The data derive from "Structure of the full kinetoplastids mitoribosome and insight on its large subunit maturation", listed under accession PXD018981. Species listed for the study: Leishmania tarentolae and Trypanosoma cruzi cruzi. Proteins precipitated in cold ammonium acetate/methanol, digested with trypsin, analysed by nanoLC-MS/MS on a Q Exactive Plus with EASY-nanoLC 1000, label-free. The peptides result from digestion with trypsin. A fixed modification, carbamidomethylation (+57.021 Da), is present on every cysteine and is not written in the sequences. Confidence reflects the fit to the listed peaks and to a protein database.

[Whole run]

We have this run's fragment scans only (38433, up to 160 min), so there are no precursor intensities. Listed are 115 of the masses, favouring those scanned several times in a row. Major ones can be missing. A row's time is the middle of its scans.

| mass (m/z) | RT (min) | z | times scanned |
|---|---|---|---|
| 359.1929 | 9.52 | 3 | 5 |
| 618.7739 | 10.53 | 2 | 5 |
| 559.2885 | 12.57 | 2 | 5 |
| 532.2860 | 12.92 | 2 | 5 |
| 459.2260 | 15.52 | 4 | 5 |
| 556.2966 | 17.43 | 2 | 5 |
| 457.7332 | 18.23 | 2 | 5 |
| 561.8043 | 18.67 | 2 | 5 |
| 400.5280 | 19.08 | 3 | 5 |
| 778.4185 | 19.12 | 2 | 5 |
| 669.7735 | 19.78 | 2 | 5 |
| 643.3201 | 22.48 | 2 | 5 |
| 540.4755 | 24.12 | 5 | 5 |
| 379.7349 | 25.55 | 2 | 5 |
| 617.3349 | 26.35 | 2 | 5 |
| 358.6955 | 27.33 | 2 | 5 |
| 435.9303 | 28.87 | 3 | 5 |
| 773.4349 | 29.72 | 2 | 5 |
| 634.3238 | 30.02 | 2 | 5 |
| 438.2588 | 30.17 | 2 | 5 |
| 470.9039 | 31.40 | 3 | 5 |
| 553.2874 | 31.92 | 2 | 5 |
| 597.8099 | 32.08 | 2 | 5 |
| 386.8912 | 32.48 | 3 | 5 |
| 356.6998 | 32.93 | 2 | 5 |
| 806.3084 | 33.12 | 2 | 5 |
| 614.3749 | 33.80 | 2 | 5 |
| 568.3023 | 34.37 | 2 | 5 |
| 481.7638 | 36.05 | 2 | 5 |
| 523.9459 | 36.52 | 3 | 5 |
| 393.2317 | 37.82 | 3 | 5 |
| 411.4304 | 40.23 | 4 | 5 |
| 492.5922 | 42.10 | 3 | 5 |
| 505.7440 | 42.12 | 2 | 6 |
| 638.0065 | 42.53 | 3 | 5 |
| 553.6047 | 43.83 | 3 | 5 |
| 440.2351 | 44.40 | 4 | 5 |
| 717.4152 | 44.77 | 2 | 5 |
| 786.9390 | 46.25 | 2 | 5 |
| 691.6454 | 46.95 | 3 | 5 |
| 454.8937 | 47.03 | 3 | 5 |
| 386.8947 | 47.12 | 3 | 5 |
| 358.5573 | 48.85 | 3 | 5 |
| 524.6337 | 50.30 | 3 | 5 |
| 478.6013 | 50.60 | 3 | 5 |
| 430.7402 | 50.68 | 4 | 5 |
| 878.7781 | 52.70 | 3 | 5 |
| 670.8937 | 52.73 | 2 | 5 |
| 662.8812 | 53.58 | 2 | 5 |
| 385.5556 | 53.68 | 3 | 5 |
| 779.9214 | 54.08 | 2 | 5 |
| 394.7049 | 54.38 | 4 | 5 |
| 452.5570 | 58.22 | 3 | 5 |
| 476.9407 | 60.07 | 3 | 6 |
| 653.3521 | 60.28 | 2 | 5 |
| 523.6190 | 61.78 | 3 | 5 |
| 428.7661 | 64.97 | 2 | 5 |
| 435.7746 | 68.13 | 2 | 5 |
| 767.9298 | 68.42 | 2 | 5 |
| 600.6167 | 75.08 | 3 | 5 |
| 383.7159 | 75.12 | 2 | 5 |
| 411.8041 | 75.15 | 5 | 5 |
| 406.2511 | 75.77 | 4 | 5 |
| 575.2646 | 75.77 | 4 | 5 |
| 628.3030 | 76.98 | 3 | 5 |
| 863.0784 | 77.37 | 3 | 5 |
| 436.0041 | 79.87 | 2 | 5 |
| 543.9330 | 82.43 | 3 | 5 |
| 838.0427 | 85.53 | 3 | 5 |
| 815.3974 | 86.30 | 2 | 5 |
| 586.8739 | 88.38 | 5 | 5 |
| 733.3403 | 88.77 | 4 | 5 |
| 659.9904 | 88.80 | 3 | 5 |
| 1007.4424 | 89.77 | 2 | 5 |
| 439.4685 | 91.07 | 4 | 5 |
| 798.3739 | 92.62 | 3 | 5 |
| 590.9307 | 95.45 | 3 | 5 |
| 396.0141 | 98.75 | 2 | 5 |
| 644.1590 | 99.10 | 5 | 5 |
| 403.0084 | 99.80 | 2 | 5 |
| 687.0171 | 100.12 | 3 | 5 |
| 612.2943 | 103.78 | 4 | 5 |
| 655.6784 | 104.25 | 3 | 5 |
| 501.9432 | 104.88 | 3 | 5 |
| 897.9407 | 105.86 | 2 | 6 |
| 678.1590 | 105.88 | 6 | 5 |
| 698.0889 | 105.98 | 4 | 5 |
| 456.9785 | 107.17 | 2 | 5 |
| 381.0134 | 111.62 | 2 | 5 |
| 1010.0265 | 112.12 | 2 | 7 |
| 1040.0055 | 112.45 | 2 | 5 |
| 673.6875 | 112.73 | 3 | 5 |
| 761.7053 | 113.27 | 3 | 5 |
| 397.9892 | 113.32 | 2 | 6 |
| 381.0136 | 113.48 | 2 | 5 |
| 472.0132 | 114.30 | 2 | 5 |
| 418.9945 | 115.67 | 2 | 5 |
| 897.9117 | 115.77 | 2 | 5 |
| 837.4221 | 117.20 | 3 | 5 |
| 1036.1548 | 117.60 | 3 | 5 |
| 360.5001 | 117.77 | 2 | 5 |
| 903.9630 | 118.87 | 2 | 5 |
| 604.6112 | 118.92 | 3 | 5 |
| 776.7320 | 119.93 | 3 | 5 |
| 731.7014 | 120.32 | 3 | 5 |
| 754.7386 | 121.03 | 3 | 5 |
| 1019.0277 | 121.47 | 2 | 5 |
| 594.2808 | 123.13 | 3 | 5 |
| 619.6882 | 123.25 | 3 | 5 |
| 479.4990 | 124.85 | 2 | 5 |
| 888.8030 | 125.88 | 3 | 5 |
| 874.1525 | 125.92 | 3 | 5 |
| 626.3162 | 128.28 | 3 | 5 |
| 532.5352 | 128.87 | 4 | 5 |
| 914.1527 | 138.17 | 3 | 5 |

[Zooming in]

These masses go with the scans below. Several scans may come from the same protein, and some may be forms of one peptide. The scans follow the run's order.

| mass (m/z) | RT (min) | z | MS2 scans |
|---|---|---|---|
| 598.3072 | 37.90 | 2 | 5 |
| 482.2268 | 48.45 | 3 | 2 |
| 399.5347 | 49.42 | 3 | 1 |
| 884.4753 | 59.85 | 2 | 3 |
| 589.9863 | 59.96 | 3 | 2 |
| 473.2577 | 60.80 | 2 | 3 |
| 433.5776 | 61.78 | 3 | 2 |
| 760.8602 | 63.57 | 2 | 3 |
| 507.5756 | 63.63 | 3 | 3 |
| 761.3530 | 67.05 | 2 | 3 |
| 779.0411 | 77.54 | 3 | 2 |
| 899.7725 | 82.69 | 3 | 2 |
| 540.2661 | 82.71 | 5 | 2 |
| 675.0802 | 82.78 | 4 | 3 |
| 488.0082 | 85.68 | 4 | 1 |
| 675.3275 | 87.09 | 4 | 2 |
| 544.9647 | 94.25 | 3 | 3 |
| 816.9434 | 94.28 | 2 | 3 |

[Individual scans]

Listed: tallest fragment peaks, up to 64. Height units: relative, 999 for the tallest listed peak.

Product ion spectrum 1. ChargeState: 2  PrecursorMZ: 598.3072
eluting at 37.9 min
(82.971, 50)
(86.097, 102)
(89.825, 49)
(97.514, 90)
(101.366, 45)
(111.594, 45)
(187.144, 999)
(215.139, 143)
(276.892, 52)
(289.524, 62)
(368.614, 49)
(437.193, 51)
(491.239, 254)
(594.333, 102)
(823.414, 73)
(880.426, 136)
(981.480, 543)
Suggested sequence: TITGNDGRFSK
Match probability: 90%
Protein: Enoyl-CoA hydratase/isomerase domain-containing protein (C3747_85g224, A0A2V2WJM7, Trypanosoma cruzi)
Identified fragments: L/I immonium (86.097), a2 (187.144), b2 (215.139), y9^2 (491.239), y5 (594.333), y7 (823.414), y8 (880.426), y9 (981.480)

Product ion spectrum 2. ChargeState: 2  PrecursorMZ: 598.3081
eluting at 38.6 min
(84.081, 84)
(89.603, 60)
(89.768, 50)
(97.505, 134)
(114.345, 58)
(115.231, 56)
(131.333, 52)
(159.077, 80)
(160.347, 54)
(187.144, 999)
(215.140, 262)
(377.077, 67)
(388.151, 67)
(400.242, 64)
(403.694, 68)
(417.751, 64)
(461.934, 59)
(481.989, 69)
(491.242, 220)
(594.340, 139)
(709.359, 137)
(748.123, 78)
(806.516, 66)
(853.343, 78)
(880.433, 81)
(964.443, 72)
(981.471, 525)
The same precursor as scan 1. Shared peaks include that scan's b2, y5, y8, y9 and y9^2.
Suggested sequence: TITGNDGRFSK
Match probability: 90%
Protein: Enoyl-CoA hydratase/isomerase domain-containing protein (C3747_85g224, A0A2V2WJM7, Trypanosoma cruzi)
Identified fragments: K-NH3 immonium (84.081), int. TG (159.077), a2 (187.144), b2 (215.140), int. TGND (388.151), y7-NH3^2 (403.694), y9^2 (491.242), y5 (594.340), y6 (709.359), y8 (880.433), y9-NH3 (964.443), y9 (981.471)

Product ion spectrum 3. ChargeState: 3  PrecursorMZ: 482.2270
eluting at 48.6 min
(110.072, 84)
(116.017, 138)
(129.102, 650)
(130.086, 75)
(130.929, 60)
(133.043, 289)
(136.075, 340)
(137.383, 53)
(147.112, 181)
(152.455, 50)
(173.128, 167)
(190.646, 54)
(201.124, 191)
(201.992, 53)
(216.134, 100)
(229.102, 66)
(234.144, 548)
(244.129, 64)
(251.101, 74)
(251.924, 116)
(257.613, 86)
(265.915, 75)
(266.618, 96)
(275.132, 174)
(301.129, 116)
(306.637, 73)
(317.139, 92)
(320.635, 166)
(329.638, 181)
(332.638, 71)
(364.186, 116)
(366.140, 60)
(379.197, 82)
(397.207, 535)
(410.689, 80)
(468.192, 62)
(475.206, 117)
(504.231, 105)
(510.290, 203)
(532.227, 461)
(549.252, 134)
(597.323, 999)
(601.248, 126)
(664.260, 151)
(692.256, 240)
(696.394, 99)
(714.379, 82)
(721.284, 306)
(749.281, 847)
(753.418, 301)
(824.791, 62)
Suggested sequence: CRGTGCGVSLYSK
Match probability: 99%
Protein: Enoyl-CoA hydratase/isomerase domain-containing protein (C3747_85g224, A0A2V2WJM7, Trypanosoma cruzi)
Identified fragments: y1-H2O (129.102), y1-NH3 (130.086), a1 (133.043), Y immonium (136.075), y1 (147.112), int. SL-CO (173.128), int. SL (201.124), y2-H2O (216.134), b4-H2O^2 (229.102), y2 (234.144), int. GVS (244.129), int. YS (251.101), b5-H2O^2 (257.613), b5^2 (266.618), b2 (317.139), int. SLY (364.186), b7-H2O^2 (366.140), y3-H2O (379.197), y3 (397.207), b9^2 (468.192), b4 (475.206), a5 (504.231), y4 (510.290), b5 (532.227), y5 (597.323), a6 (664.260), b6 (692.256), y6 (696.394), a7 (721.284), b7 (749.281), y7 (753.418)

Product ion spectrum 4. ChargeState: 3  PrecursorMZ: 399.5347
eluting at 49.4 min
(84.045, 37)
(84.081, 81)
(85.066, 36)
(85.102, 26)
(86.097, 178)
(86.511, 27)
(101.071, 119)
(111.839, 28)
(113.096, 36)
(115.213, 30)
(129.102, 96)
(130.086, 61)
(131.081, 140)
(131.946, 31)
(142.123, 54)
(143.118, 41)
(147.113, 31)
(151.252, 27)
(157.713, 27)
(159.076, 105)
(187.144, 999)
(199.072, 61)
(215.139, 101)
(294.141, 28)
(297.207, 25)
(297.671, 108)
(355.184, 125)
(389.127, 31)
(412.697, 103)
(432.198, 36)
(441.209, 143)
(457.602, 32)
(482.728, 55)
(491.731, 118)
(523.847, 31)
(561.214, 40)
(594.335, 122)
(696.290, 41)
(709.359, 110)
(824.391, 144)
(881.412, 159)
Relative to scan 2, this peptide measures about 0.98 Da heavier. Shared peaks include that scan's b2, y5 and y6. Moved by the same mass, divided by the ion's charge: that scan's y8 to 881.412, y9^2 to 491.731.
Suggested sequence: TITGN[Deamidated]DGRFSK
Match probability: 99%
Protein: Enoyl-CoA hydratase/isomerase domain-containing protein (C3747_85g224, A0A2V2WJM7, Trypanosoma cruzi)
Identified fragments: K-NH3 immonium (84.081), L/I immonium (86.097), y1-H2O (129.102), y1-NH3 (130.086), int. TG-CO (131.081), y1 (147.113), int. TG (159.076), a2 (187.144), b2 (215.139), y5^2 (297.671), y6^2 (355.184), int. TGN[Deamidated]D (389.127), y7^2 (412.697), y8-H2O^2 (432.198), y8^2 (441.209), y9-H2O^2 (482.728), y9^2 (491.731), y5 (594.335), y6 (709.359), y7 (824.391), y8 (881.412)

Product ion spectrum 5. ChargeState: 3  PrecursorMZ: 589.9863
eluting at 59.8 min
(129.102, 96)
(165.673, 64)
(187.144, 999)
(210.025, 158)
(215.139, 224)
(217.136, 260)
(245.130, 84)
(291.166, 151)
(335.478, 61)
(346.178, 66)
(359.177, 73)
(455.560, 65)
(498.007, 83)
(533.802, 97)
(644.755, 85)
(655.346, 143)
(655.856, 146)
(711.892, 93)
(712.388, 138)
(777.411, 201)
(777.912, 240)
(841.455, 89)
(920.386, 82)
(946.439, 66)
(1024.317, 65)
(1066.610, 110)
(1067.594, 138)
Suggested sequence: TIMINEPKTHQALSGK
Match probability: 90%
Protein: Enoyl-CoA hydratase/isomerase domain-containing protein (C3747_85g224, A0A2V2WJM7, Trypanosoma cruzi)
Identified fragments: y1-H2O (129.102), a2 (187.144), b2 (215.139), int. IM-CO (217.136), int. IM (245.130), y3 (291.166), b3 (346.178), int. MIN (359.177), y10^2 (533.802), y12^2 (655.346), y13^2 (711.892), y13^2+i (712.388), y14^2 (777.411), y14^2+i (777.912), y8 (841.455), y10 (1066.610)

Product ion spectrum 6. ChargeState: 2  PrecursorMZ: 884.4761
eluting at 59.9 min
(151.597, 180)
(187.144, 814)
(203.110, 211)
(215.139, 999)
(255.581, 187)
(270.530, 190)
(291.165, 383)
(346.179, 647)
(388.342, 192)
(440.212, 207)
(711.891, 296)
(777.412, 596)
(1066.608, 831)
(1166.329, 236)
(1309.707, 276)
Same neutral mass as scan 5, in a different charge state and at about the same time. Recurring here: scan 5's b2, b3, y3, y10, y13^2 and y14^2.
Suggested sequence: TIMINEPKTHQALSGK
Match probability: 90%
Protein: Enoyl-CoA hydratase/isomerase domain-containing protein (C3747_85g224, A0A2V2WJM7, Trypanosoma cruzi)
Identified fragments: a2 (187.144), b2 (215.139), y3 (291.165), b3 (346.179), y13^2 (711.891), y14^2 (777.412), y10 (1066.608), y12 (1309.707)

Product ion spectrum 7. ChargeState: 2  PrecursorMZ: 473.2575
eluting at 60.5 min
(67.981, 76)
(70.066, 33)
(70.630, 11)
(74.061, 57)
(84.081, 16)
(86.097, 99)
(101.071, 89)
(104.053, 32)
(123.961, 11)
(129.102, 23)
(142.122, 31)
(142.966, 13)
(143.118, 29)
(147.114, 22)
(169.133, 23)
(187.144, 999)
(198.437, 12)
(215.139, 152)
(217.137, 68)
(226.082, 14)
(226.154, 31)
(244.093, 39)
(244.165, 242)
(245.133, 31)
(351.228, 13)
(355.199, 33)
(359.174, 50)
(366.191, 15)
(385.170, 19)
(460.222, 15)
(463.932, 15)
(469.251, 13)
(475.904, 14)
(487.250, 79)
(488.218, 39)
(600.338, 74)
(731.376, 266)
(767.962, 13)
Relative to scan 6, this peptide measures about 822.44 Da lighter. Shared peaks include scan 6's b2. Shifted by that mass, divided by the ion's charge: that scan's y10 to 244.165 (y2 here), y14^2 to 366.191 (y6^2 here).
Suggested sequence: TIMINEPK
Match probability: 99%
Protein: Enoyl-CoA hydratase/isomerase domain-containing protein (C3747_85g224, A0A2V2WJM7, Trypanosoma cruzi)
Identified fragments: P immonium (70.066), a1 (74.061), K-NH3 immonium (84.081), L/I immonium (86.097), M immonium (104.053), y1-H2O (129.102), y1 (147.114), a2 (187.144), b2 (215.139), int. IM-CO (217.137), int. NE-H2O (226.082), y2-H2O (226.154), int. NE (244.093), y2 (244.165), int. IM (245.133), y3-H2O (355.199), int. MIN (359.174), y6^2 (366.191), y4 (487.250), int. MINE (488.218), y5 (600.338), y6 (731.376)

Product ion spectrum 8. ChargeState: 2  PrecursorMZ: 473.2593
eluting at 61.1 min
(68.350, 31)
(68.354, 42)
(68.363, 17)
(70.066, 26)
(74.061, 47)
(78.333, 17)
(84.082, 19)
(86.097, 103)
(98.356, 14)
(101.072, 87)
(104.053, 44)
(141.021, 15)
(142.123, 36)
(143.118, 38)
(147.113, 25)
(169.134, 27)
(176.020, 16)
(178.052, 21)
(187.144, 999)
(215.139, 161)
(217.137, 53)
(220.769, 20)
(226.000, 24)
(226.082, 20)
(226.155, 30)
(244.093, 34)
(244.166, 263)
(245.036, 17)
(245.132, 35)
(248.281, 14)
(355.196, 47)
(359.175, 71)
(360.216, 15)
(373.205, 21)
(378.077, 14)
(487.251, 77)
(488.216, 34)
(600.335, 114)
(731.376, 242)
The same precursor as scan 7. Recurring here: scan 7's b2, y1, y2, y4, y5 and y6.
Suggested sequence: TIMINEPK
Match probability: 99%
Protein: Enoyl-CoA hydratase/isomerase domain-containing protein (C3747_85g224, A0A2V2WJM7, Trypanosoma cruzi)
Identified fragments: P immonium (70.066), a1 (74.061), K-NH3 immonium (84.082), L/I immonium (86.097), M immonium (104.053), y1 (147.113), a2 (187.144), b2 (215.139), int. IM-CO (217.137), int. NE-H2O (226.082), y2-H2O (226.155), int. NE (244.093), y2 (244.166), int. IM (245.132), y3-H2O (355.196), int. MIN (359.175), y3 (373.205), y4 (487.251), int. MINE (488.216), y5 (600.335), y6 (731.376)

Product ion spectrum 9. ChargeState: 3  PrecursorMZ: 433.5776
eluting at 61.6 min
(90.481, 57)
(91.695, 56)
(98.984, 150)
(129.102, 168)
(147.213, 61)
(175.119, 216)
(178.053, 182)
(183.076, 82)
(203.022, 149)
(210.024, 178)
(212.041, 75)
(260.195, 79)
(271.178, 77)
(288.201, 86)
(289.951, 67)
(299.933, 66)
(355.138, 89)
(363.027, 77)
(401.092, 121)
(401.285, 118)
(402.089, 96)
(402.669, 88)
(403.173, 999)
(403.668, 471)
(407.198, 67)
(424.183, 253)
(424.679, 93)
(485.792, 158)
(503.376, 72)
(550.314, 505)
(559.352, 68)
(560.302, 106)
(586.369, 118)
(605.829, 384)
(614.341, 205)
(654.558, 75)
Suggested sequence: AQEREVGQLLR
Match probability: 99%
Protein: Enoyl-CoA hydratase/isomerase domain-containing protein (C3747_85g224, A0A2V2WJM7, Trypanosoma cruzi)
Identified fragments: y1 (175.119), b2-NH3 (183.076), y2-NH3 (271.178), y2 (288.201), y3 (401.285), y8^2 (485.792), y9^2 (550.314), y5 (586.369), y10-NH3^2 (605.829), y10^2 (614.341)

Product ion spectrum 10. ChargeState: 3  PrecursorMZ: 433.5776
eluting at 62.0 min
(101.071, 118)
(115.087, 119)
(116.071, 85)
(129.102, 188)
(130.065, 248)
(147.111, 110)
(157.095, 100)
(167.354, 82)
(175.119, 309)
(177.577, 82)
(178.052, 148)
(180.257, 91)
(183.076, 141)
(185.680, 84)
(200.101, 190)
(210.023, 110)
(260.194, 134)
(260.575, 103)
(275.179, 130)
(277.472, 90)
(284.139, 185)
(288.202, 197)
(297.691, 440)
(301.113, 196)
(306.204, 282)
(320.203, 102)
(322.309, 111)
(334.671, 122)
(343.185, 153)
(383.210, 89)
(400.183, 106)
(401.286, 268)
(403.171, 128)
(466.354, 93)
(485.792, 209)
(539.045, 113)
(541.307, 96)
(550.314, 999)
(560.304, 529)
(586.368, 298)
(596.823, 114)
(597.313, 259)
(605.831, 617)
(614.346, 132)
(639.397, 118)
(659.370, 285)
The same precursor as scan 9 and at about the same time. Recurring here: scan 9's y1, y2, y3, y5, y8^2, y9^2 and y10^2.
Suggested sequence: AQEREVGQLLR
Match probability: 99%
Protein: Enoyl-CoA hydratase/isomerase domain-containing protein (C3747_85g224, A0A2V2WJM7, Trypanosoma cruzi)
Identified fragments: Q immonium (101.071), y1 (175.119), b2-NH3 (183.076), b2 (200.101), y2 (288.202), y3 (401.286), y8^2 (485.792), y9-H2O^2 (541.307), y9^2 (550.314), y5 (586.368), y10-NH3^2 (605.831), y10^2 (614.346)

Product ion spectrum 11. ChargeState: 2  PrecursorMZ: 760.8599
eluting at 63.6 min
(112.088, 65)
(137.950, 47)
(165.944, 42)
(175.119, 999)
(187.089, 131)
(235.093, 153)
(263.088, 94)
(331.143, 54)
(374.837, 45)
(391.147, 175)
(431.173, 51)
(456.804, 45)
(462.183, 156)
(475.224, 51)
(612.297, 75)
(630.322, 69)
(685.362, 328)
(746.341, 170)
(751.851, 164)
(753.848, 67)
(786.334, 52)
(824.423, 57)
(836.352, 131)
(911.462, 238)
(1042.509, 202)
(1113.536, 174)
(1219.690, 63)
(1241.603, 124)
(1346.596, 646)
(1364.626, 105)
Suggested sequence: MMQAMSRPLNADR
Match probability: 99%
Protein: Enoyl-CoA hydratase/isomerase domain-containing protein (C3747_85g224, A0A2V2WJM7, Trypanosoma cruzi)
Identified fragments: R-NH3 immonium (112.088), y1 (175.119), a2 (235.093), b2 (263.088), int. MQA (331.143), b3 (391.147), b4 (462.183), y4 (475.224), y6 (685.362), prec-H2O^2 (751.851), b7 (836.352), y8-NH3 (911.462), y9-NH3 (1042.509), y10-NH3 (1113.536), y11-NH3 (1241.603), b12 (1346.596)

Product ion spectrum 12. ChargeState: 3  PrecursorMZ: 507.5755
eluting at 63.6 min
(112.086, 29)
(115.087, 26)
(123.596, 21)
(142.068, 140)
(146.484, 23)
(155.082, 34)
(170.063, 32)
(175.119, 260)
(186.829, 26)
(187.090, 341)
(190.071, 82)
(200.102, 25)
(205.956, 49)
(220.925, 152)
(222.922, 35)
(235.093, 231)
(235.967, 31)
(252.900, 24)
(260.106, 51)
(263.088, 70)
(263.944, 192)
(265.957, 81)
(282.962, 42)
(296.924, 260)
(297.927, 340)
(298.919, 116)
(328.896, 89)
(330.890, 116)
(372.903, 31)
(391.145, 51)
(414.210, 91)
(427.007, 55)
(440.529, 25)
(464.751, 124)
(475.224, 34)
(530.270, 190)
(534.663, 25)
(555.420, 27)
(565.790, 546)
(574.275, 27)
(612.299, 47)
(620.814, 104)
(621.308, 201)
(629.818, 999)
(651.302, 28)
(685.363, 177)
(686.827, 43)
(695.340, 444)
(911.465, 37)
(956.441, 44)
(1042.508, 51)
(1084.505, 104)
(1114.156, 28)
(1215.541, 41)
The same neutral mass as scan 11, at another charge and at about the same time. Recurring here: that scan's b2, b3, y1, y4 and y6.
Suggested sequence: MMQAMSRPLNADR
Match probability: 99%
Protein: Enoyl-CoA hydratase/isomerase domain-containing protein (C3747_85g224, A0A2V2WJM7, Trypanosoma cruzi)
Identified fragments: R-NH3 immonium (112.086), y1 (175.119), int. QA (200.102), a2 (235.093), int. MQ (260.106), b2 (263.088), b3 (391.145), y8^2 (464.751), y4 (475.224), y9^2 (530.270), y10^2 (565.790), y11-H2O^2 (620.814), y11-NH3^2 (621.308), y11^2 (629.818), y6 (685.363), y12-NH3^2 (686.827), y12^2 (695.340), y8-NH3 (911.465), y9-NH3 (1042.508)

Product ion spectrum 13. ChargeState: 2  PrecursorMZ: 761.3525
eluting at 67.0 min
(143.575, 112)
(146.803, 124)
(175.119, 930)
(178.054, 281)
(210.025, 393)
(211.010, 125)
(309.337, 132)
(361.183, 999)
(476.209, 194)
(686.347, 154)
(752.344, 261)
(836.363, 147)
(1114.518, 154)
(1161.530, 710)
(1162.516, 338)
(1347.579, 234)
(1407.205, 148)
Relative to scan 11, this peptide measures about 0.99 Da heavier. Shared peaks include that scan's b7 and y1. Moved by the same mass: scan 11's b12 to 1347.579, y4 to 476.209, y6 to 686.347.
Suggested sequence: MMQAMSRPLN[Deamidated]ADR
Match probability: 90%
Protein: Enoyl-CoA hydratase/isomerase domain-containing protein (C3747_85g224, A0A2V2WJM7, Trypanosoma cruzi)
Identified fragments: y1 (175.119), y3 (361.183), y4 (476.209), y6 (686.347), prec-H2O^2 (752.344), b7 (836.363), b10 (1161.530), b12 (1347.579)

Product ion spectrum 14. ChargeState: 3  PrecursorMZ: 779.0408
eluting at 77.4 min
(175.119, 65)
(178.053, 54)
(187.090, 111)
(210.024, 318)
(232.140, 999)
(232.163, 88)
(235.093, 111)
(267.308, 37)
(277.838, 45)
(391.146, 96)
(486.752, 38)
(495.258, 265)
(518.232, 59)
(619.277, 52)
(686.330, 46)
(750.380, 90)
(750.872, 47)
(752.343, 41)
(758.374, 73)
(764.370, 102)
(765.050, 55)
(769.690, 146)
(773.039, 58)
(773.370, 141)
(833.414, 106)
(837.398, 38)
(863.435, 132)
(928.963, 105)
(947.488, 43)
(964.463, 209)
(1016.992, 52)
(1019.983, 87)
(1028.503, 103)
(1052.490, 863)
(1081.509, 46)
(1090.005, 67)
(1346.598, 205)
Against scan 11, this peptide measures about 814.40 Da heavier. The peaks in common include scan 11's b3, b12 and y1.
Suggested sequence: MMQAMSRPLNADRTITGNDGR
Match probability: 90%
Protein: Enoyl-CoA hydratase/isomerase domain-containing protein (C3747_85g224, A0A2V2WJM7, Trypanosoma cruzi)
Identified fragments: y1 (175.119), y2 (232.140), a2 (235.093), b3 (391.146), y9^2 (495.258), y5 (518.232), y6 (619.277), y14^2 (750.380), prec-H2O^3 (773.039), prec-NH3^3 (773.370), y8 (833.414), y16-NH3^2 (863.435), b19^2 (1052.490), b12 (1346.598)

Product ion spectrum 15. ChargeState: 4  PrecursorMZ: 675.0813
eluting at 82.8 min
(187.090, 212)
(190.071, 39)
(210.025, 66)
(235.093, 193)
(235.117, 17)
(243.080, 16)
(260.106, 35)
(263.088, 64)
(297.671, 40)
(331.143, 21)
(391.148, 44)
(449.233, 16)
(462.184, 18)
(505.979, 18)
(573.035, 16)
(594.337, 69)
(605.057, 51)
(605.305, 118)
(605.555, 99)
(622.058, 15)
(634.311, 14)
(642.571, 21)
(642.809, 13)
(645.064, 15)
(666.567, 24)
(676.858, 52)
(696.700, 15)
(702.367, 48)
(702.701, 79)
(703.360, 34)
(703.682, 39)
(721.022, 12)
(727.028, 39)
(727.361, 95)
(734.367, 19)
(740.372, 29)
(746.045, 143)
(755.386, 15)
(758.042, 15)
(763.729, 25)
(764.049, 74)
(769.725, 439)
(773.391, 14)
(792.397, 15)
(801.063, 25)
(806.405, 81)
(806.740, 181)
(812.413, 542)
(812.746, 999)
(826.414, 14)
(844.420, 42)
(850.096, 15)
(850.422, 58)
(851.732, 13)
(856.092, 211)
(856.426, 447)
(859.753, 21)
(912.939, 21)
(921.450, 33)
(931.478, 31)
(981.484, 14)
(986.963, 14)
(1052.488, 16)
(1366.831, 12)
Against scan 14, the neutral mass is about 362.20 Da heavier. Shared peaks include scan 14's b3 and b19^2. Moved by the same mass, divided by the ion's charge: scan 14's y2 to 594.337 (y5 here), y6 to 981.484 (y9 here), y14^2 to 931.478 (y17^2 here).
Suggested sequence: MMQAMSRPLNADRTITGNDGRFSK
Match probability: 90%
Protein: Enoyl-CoA hydratase/isomerase domain-containing protein (C3747_85g224, A0A2V2WJM7, Trypanosoma cruzi)
Identified fragments: a2 (235.093), b2 (263.088), y5^2 (297.671), int. MQA (331.143), b3 (391.148), b4 (462.184), y5 (594.337), y19^3 (702.367), y19^3+i (702.701), y20^3 (746.045), y21^3 (769.725), y22^3 (812.413), y22^3+i (812.746), y15^2 (826.414), y23^3 (856.092), y23^3+i (856.426), y17^2 (931.478), y9 (981.484), b19^2 (1052.488)

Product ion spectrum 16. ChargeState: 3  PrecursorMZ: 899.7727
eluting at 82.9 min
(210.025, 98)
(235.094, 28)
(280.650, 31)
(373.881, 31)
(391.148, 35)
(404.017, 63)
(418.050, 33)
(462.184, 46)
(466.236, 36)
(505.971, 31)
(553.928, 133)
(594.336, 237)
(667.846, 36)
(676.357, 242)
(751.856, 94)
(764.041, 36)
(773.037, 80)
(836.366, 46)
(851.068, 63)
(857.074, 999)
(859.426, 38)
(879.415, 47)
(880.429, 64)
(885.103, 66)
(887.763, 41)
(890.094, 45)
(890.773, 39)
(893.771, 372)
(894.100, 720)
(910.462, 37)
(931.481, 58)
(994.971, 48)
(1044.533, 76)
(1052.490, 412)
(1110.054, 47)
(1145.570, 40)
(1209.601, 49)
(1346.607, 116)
Same neutral mass as scan 15, at another charge and at about the same time. The peaks in common include scan 15's b3, b4, b19^2, y5 and y17^2.
Suggested sequence: MMQAMSRPLNADRTITGNDGRFSK
Match probability: 90%
Protein: Enoyl-CoA hydratase/isomerase domain-containing protein (C3747_85g224, A0A2V2WJM7, Trypanosoma cruzi)
Identified fragments: a2 (235.094), b3 (391.148), b4 (462.184), y5 (594.336), y12-NH3^2 (667.846), y12^2 (676.357), b13^2 (751.856), b7 (836.366), y8 (880.429), prec-H2O^3 (893.771), prec-NH3^3 (894.100), y17^2 (931.481), b18^2 (994.971), y19-NH3^2 (1044.533), b19^2 (1052.490), y20-NH3^2 (1110.054), y21-NH3^2 (1145.570), y22-NH3^2 (1209.601), b12 (1346.607)

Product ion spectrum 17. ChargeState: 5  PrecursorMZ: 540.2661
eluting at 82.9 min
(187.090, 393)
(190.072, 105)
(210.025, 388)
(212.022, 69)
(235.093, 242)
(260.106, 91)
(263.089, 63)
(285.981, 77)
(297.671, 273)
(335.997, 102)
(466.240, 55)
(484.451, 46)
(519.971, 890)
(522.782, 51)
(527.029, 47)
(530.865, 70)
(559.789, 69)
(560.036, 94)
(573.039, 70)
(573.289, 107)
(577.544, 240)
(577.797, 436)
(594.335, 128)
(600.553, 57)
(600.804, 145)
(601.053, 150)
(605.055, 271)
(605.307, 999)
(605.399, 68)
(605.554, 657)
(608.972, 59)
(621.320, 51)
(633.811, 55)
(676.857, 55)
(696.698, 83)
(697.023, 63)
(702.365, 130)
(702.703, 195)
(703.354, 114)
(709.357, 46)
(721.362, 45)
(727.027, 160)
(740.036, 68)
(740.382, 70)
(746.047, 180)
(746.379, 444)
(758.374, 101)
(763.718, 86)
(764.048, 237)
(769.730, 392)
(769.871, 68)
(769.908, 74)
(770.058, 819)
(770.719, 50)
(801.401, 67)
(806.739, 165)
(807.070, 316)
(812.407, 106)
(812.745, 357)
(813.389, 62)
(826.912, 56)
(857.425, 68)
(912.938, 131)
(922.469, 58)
Same neutral mass as scan 15, at another charge and at about the same time. Recurring here: that scan's b2, y5, y5^2, y19^3, y20^3, y21^3 and y22^3.
Suggested sequence: MMQAMSRPLNADRTITGNDGRFSK
Match probability: 90%
Protein: Enoyl-CoA hydratase/isomerase domain-containing protein (C3747_85g224, A0A2V2WJM7, Trypanosoma cruzi)
Identified fragments: a2 (235.093), b2 (263.089), y5^2 (297.671), y5 (594.335), y17^3 (621.320), y19^3 (702.365), y19^3+i (702.703), y6 (709.357), y20^3 (746.047), y20^3+i (746.379), y21^3 (769.730), y21^3+i (770.058), y22^3 (812.407), y17-H2O^2 (922.469)

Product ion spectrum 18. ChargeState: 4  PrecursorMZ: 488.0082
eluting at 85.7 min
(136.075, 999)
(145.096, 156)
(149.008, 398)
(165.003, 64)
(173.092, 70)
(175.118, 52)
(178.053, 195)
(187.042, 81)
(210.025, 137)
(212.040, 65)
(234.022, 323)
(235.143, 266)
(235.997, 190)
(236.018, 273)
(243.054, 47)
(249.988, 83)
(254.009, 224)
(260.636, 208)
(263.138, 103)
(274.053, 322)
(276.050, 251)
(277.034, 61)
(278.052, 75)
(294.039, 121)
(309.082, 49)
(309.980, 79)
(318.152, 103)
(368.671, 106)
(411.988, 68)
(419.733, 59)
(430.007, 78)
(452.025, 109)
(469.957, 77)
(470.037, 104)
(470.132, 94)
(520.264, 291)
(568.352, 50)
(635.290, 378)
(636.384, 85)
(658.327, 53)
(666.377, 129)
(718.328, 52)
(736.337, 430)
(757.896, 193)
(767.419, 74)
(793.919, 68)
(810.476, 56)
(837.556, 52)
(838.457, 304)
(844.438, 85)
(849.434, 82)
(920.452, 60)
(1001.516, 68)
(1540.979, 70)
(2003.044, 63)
Suggested sequence: VYTAPRPLMALTN[Deamidated]GKCR
Match probability: 99%
Protein: Enoyl-CoA hydratase/isomerase domain-containing protein (C3747_85g224, A0A2V2WJM7, Trypanosoma cruzi)
Identified fragments: Y immonium (136.075), int. TA-CO (145.096), int. TA (173.092), y1 (175.118), a2 (235.143), y4^2 (260.636), b2 (263.138), y5^2 (318.152), y6^2 (368.671), y4 (520.264), y5 (635.290), int. PRPLMA (666.377), y6-H2O (718.328), y6 (736.337), y13^2 (757.896), b7-H2O (767.419), y8 (920.452)

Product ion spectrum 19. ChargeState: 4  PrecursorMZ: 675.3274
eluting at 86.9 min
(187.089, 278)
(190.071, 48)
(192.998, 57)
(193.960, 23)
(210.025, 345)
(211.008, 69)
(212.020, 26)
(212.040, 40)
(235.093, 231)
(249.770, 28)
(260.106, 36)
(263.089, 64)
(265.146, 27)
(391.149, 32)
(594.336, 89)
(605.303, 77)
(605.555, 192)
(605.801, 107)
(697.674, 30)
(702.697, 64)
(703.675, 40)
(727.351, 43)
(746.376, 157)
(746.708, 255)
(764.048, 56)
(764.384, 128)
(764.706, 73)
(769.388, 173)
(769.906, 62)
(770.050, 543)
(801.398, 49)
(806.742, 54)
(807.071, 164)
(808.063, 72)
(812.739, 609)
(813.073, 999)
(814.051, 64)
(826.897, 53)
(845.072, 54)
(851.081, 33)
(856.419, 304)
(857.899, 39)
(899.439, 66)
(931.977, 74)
Relative to scan 16, this peptide measures about 0.98 Da heavier. Recurring here: that scan's b3 and y5. Shifted by that mass, divided by the ion's charge: scan 16's y17^2 to 931.977.
Suggested sequence: MMQAMSRPLN[Deamidated]ADRTITGNDGRFSK
Match probability: 85%
Runners-up: anything else (confidence 15%)
Protein: Enoyl-CoA hydratase/isomerase domain-containing protein (C3747_85g224, A0A2V2WJM7, Trypanosoma cruzi)
Identified fragments: a2 (235.093), b2 (263.089), b3 (391.149), y5 (594.336), y19^3 (702.697), y20^3 (746.376), y20^3+i (746.708), y14^2 (769.388), y21^3 (770.050), y22^3 (812.739), y22^3+i (813.073), y15^2 (826.897), y23^3 (856.419), y17^2 (931.977)

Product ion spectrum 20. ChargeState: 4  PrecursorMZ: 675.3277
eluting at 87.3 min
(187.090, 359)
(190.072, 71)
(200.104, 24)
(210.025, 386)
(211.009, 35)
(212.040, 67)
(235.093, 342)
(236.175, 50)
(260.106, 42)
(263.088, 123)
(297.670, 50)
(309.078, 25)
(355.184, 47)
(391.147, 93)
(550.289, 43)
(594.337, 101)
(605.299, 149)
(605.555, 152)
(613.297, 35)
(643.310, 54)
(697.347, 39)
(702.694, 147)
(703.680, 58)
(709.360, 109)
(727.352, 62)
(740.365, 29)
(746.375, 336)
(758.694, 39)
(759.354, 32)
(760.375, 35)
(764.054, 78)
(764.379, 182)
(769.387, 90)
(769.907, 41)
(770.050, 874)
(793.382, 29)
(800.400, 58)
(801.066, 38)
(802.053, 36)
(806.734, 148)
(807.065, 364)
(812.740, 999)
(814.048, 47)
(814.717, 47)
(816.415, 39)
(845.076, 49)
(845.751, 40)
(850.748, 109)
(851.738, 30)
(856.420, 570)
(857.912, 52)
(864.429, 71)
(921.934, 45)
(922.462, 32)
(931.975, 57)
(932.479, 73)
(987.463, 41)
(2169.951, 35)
Same precursor as scan 19 and at about the same time. Recurring here: that scan's y5, y14^2, y17^2, y19^3, y20^3, y21^3, y22^3 and y23^3.
Suggested sequence: MMQAMSRPLN[Deamidated]ADRTITGNDGRFSK
Match probability: 70%
Runners-up: MMQAMSRPLNADRTITGN[Deamidated]DGRFSK (confidence 10%); anything else (confidence 20%)
Same sequence; the site is what is uncertain.
Protein: Enoyl-CoA hydratase/isomerase domain-containing protein (C3747_85g224, A0A2V2WJM7, Trypanosoma cruzi)
Identified fragments (first sequence): int. QA (200.104), a2 (235.093), int. MQ (260.106), b2 (263.088), y5^2 (297.670), y6^2 (355.184), b3 (391.147), y5 (594.337), y19^3 (702.694), y6 (709.360), y20^3 (746.375), y14-H2O^2 (760.375), y14^2 (769.387), y21^3 (770.050), y22^3 (812.740), y23^3 (856.420), y17^2 (931.975), y17^2+i (932.479)

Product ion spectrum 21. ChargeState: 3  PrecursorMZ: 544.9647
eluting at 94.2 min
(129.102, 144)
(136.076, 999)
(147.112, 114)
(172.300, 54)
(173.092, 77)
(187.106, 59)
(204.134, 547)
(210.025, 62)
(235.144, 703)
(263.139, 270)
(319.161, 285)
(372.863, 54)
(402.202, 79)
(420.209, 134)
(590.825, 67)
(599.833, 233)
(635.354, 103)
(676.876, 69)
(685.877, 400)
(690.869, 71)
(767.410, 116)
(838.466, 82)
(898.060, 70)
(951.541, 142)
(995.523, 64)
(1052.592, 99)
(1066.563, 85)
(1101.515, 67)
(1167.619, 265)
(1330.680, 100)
Against scan 18, the neutral mass is about 316.13 Da lighter. The peaks in common include scan 18's b2. Moved by the same mass, divided by the ion's charge: that scan's y4 to 204.134 (y2 here), y5 to 319.161 (y3 here), y6 to 420.209 (y4 here), y13^2 to 599.833 (y11^2 here).
Suggested sequence: VYTAPRPLMALTN[Deamidated]GK
Match probability: 99%
Protein: Enoyl-CoA hydratase/isomerase domain-containing protein (C3747_85g224, A0A2V2WJM7, Trypanosoma cruzi)
Identified fragments: y1-H2O (129.102), Y immonium (136.076), y1 (147.112), int. TA (173.092), y2-NH3 (187.106), y2 (204.134), a2 (235.144), b2 (263.139), y3 (319.161), y4-H2O (402.202), y4 (420.209), y11-H2O^2 (590.825), y11^2 (599.833), y12^2 (635.354), y13-H2O^2 (676.876), y13^2 (685.877), y14^2 (767.410)

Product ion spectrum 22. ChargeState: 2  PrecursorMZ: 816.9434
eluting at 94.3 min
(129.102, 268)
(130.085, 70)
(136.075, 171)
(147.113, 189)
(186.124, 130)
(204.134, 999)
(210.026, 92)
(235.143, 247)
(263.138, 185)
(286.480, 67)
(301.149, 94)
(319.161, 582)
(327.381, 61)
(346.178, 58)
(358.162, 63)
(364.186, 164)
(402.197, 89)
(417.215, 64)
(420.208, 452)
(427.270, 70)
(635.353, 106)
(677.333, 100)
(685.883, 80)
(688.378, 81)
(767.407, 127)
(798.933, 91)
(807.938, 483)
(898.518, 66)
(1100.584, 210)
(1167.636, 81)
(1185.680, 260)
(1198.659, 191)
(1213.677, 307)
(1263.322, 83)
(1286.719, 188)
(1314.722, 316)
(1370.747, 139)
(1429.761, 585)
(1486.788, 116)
Same neutral mass as scan 21, at another charge and at about the same time. Shared peaks include scan 21's b2, y1, y2, y3, y4, y12^2, y13^2 and y14^2.
Suggested sequence: VYTAPRPLMALTN[Deamidated]GK
Match probability: 99%
Protein: Enoyl-CoA hydratase/isomerase domain-containing protein (C3747_85g224, A0A2V2WJM7, Trypanosoma cruzi)
Identified fragments: y1-H2O (129.102), y1-NH3 (130.085), Y immonium (136.075), y1 (147.113), y2-H2O (186.124), y2 (204.134), a2 (235.143), b2 (263.138), y3-H2O (301.149), y3 (319.161), b3-H2O (346.178), b3 (364.186), y4-H2O (402.197), b4-H2O (417.215), y4 (420.208), y12^2 (635.353), y13^2 (685.883), b6 (688.378), y14^2 (767.407), prec-H2O^2 (807.938), b8 (898.518), b10 (1100.584), a11 (1185.680), y11 (1198.659), b11 (1213.677), b12 (1314.722), y13 (1370.747), b13 (1429.761)

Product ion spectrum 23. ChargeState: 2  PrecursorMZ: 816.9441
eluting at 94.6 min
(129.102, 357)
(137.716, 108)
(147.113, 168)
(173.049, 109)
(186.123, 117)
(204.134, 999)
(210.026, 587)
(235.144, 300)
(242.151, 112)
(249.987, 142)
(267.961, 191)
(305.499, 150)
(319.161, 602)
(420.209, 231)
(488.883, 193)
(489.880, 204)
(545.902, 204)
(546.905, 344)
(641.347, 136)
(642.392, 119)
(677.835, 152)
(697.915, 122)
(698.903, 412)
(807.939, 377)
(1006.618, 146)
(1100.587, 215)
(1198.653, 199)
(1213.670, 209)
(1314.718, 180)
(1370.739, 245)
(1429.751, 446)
Same neutral mass as scan 21, in a different charge state and at about the same time. The peaks in common include that scan's y1, y2, y3 and y4.
Suggested sequence: VYTAPRPLMALTN[Deamidated]GK
Match probability: 99%
Protein: Enoyl-CoA hydratase/isomerase domain-containing protein (C3747_85g224, A0A2V2WJM7, Trypanosoma cruzi)
Identified fragments: y1-H2O (129.102), y1 (147.113), y2-H2O (186.123), y2 (204.134), a2 (235.144), y3 (319.161), y4 (420.209), prec-H2O^2 (807.939), b10 (1100.587), y11 (1198.653), b11 (1213.670), b12 (1314.718), y13 (1370.739), b13 (1429.751)

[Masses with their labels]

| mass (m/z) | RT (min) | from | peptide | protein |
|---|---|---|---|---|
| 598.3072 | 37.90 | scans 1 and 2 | TITGNDGRFSK | Enoyl-CoA hydratase/isomerase domain-containing protein (A0A2V2WJM7) |
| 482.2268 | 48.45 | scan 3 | CRGTGCGVSLYSK | Enoyl-CoA hydratase/isomerase domain-containing protein (A0A2V2WJM7) |
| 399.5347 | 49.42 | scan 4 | TITGN[Deamidated]DGRFSK | Enoyl-CoA hydratase/isomerase domain-containing protein (A0A2V2WJM7) |
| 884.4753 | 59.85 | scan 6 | TIMINEPKTHQALSGK | Enoyl-CoA hydratase/isomerase domain-containing protein (A0A2V2WJM7) |
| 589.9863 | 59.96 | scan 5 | TIMINEPKTHQALSGK | Enoyl-CoA hydratase/isomerase domain-containing protein (A0A2V2WJM7) |
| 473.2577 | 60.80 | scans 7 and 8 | TIMINEPK | Enoyl-CoA hydratase/isomerase domain-containing protein (A0A2V2WJM7) |
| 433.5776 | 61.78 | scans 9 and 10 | AQEREVGQLLR | Enoyl-CoA hydratase/isomerase domain-containing protein (A0A2V2WJM7) |
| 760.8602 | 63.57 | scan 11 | MMQAMSRPLNADR | Enoyl-CoA hydratase/isomerase domain-containing protein (A0A2V2WJM7) |
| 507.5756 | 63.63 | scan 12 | MMQAMSRPLNADR | Enoyl-CoA hydratase/isomerase domain-containing protein (A0A2V2WJM7) |
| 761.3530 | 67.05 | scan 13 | MMQAMSRPLN[Deamidated]ADR | Enoyl-CoA hydratase/isomerase domain-containing protein (A0A2V2WJM7) |
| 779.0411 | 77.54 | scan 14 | MMQAMSRPLNADRTITGNDGR | Enoyl-CoA hydratase/isomerase domain-containing protein (A0A2V2WJM7) |
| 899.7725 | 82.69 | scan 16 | MMQAMSRPLNADRTITGNDGRFSK | Enoyl-CoA hydratase/isomerase domain-containing protein (A0A2V2WJM7) |
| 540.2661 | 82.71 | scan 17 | MMQAMSRPLNADRTITGNDGRFSK | Enoyl-CoA hydratase/isomerase domain-containing protein (A0A2V2WJM7) |
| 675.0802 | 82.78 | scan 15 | MMQAMSRPLNADRTITGNDGRFSK | Enoyl-CoA hydratase/isomerase domain-containing protein (A0A2V2WJM7) |
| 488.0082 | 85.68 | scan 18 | VYTAPRPLMALTN[Deamidated]GKCR | Enoyl-CoA hydratase/isomerase domain-containing protein (A0A2V2WJM7) |
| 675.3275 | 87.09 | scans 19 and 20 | MMQAMSRPLN[Deamidated]ADRTITGNDGRFSK | Enoyl-CoA hydratase/isomerase domain-containing protein (A0A2V2WJM7) |
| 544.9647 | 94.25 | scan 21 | VYTAPRPLMALTN[Deamidated]GK | Enoyl-CoA hydratase/isomerase domain-containing protein (A0A2V2WJM7) |
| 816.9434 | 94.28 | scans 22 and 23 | VYTAPRPLMALTN[Deamidated]GK | Enoyl-CoA hydratase/isomerase domain-containing protein (A0A2V2WJM7) |

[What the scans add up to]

- Scans 1, 2, 3, 4, 5, 6, 7, 8, 9, 10, 11, 12, 13, 14, 15, 16, 17, 18, 19, 20, 21, 22 and 23: 10 peptides of Enoyl-CoA hydratase/isomerase domain-containing protein (C3747_85g224, A0A2V2WJM7, Trypanosoma cruzi). These scans cover residues 221-260, 343-353 and 376-403 of its 1181 residues.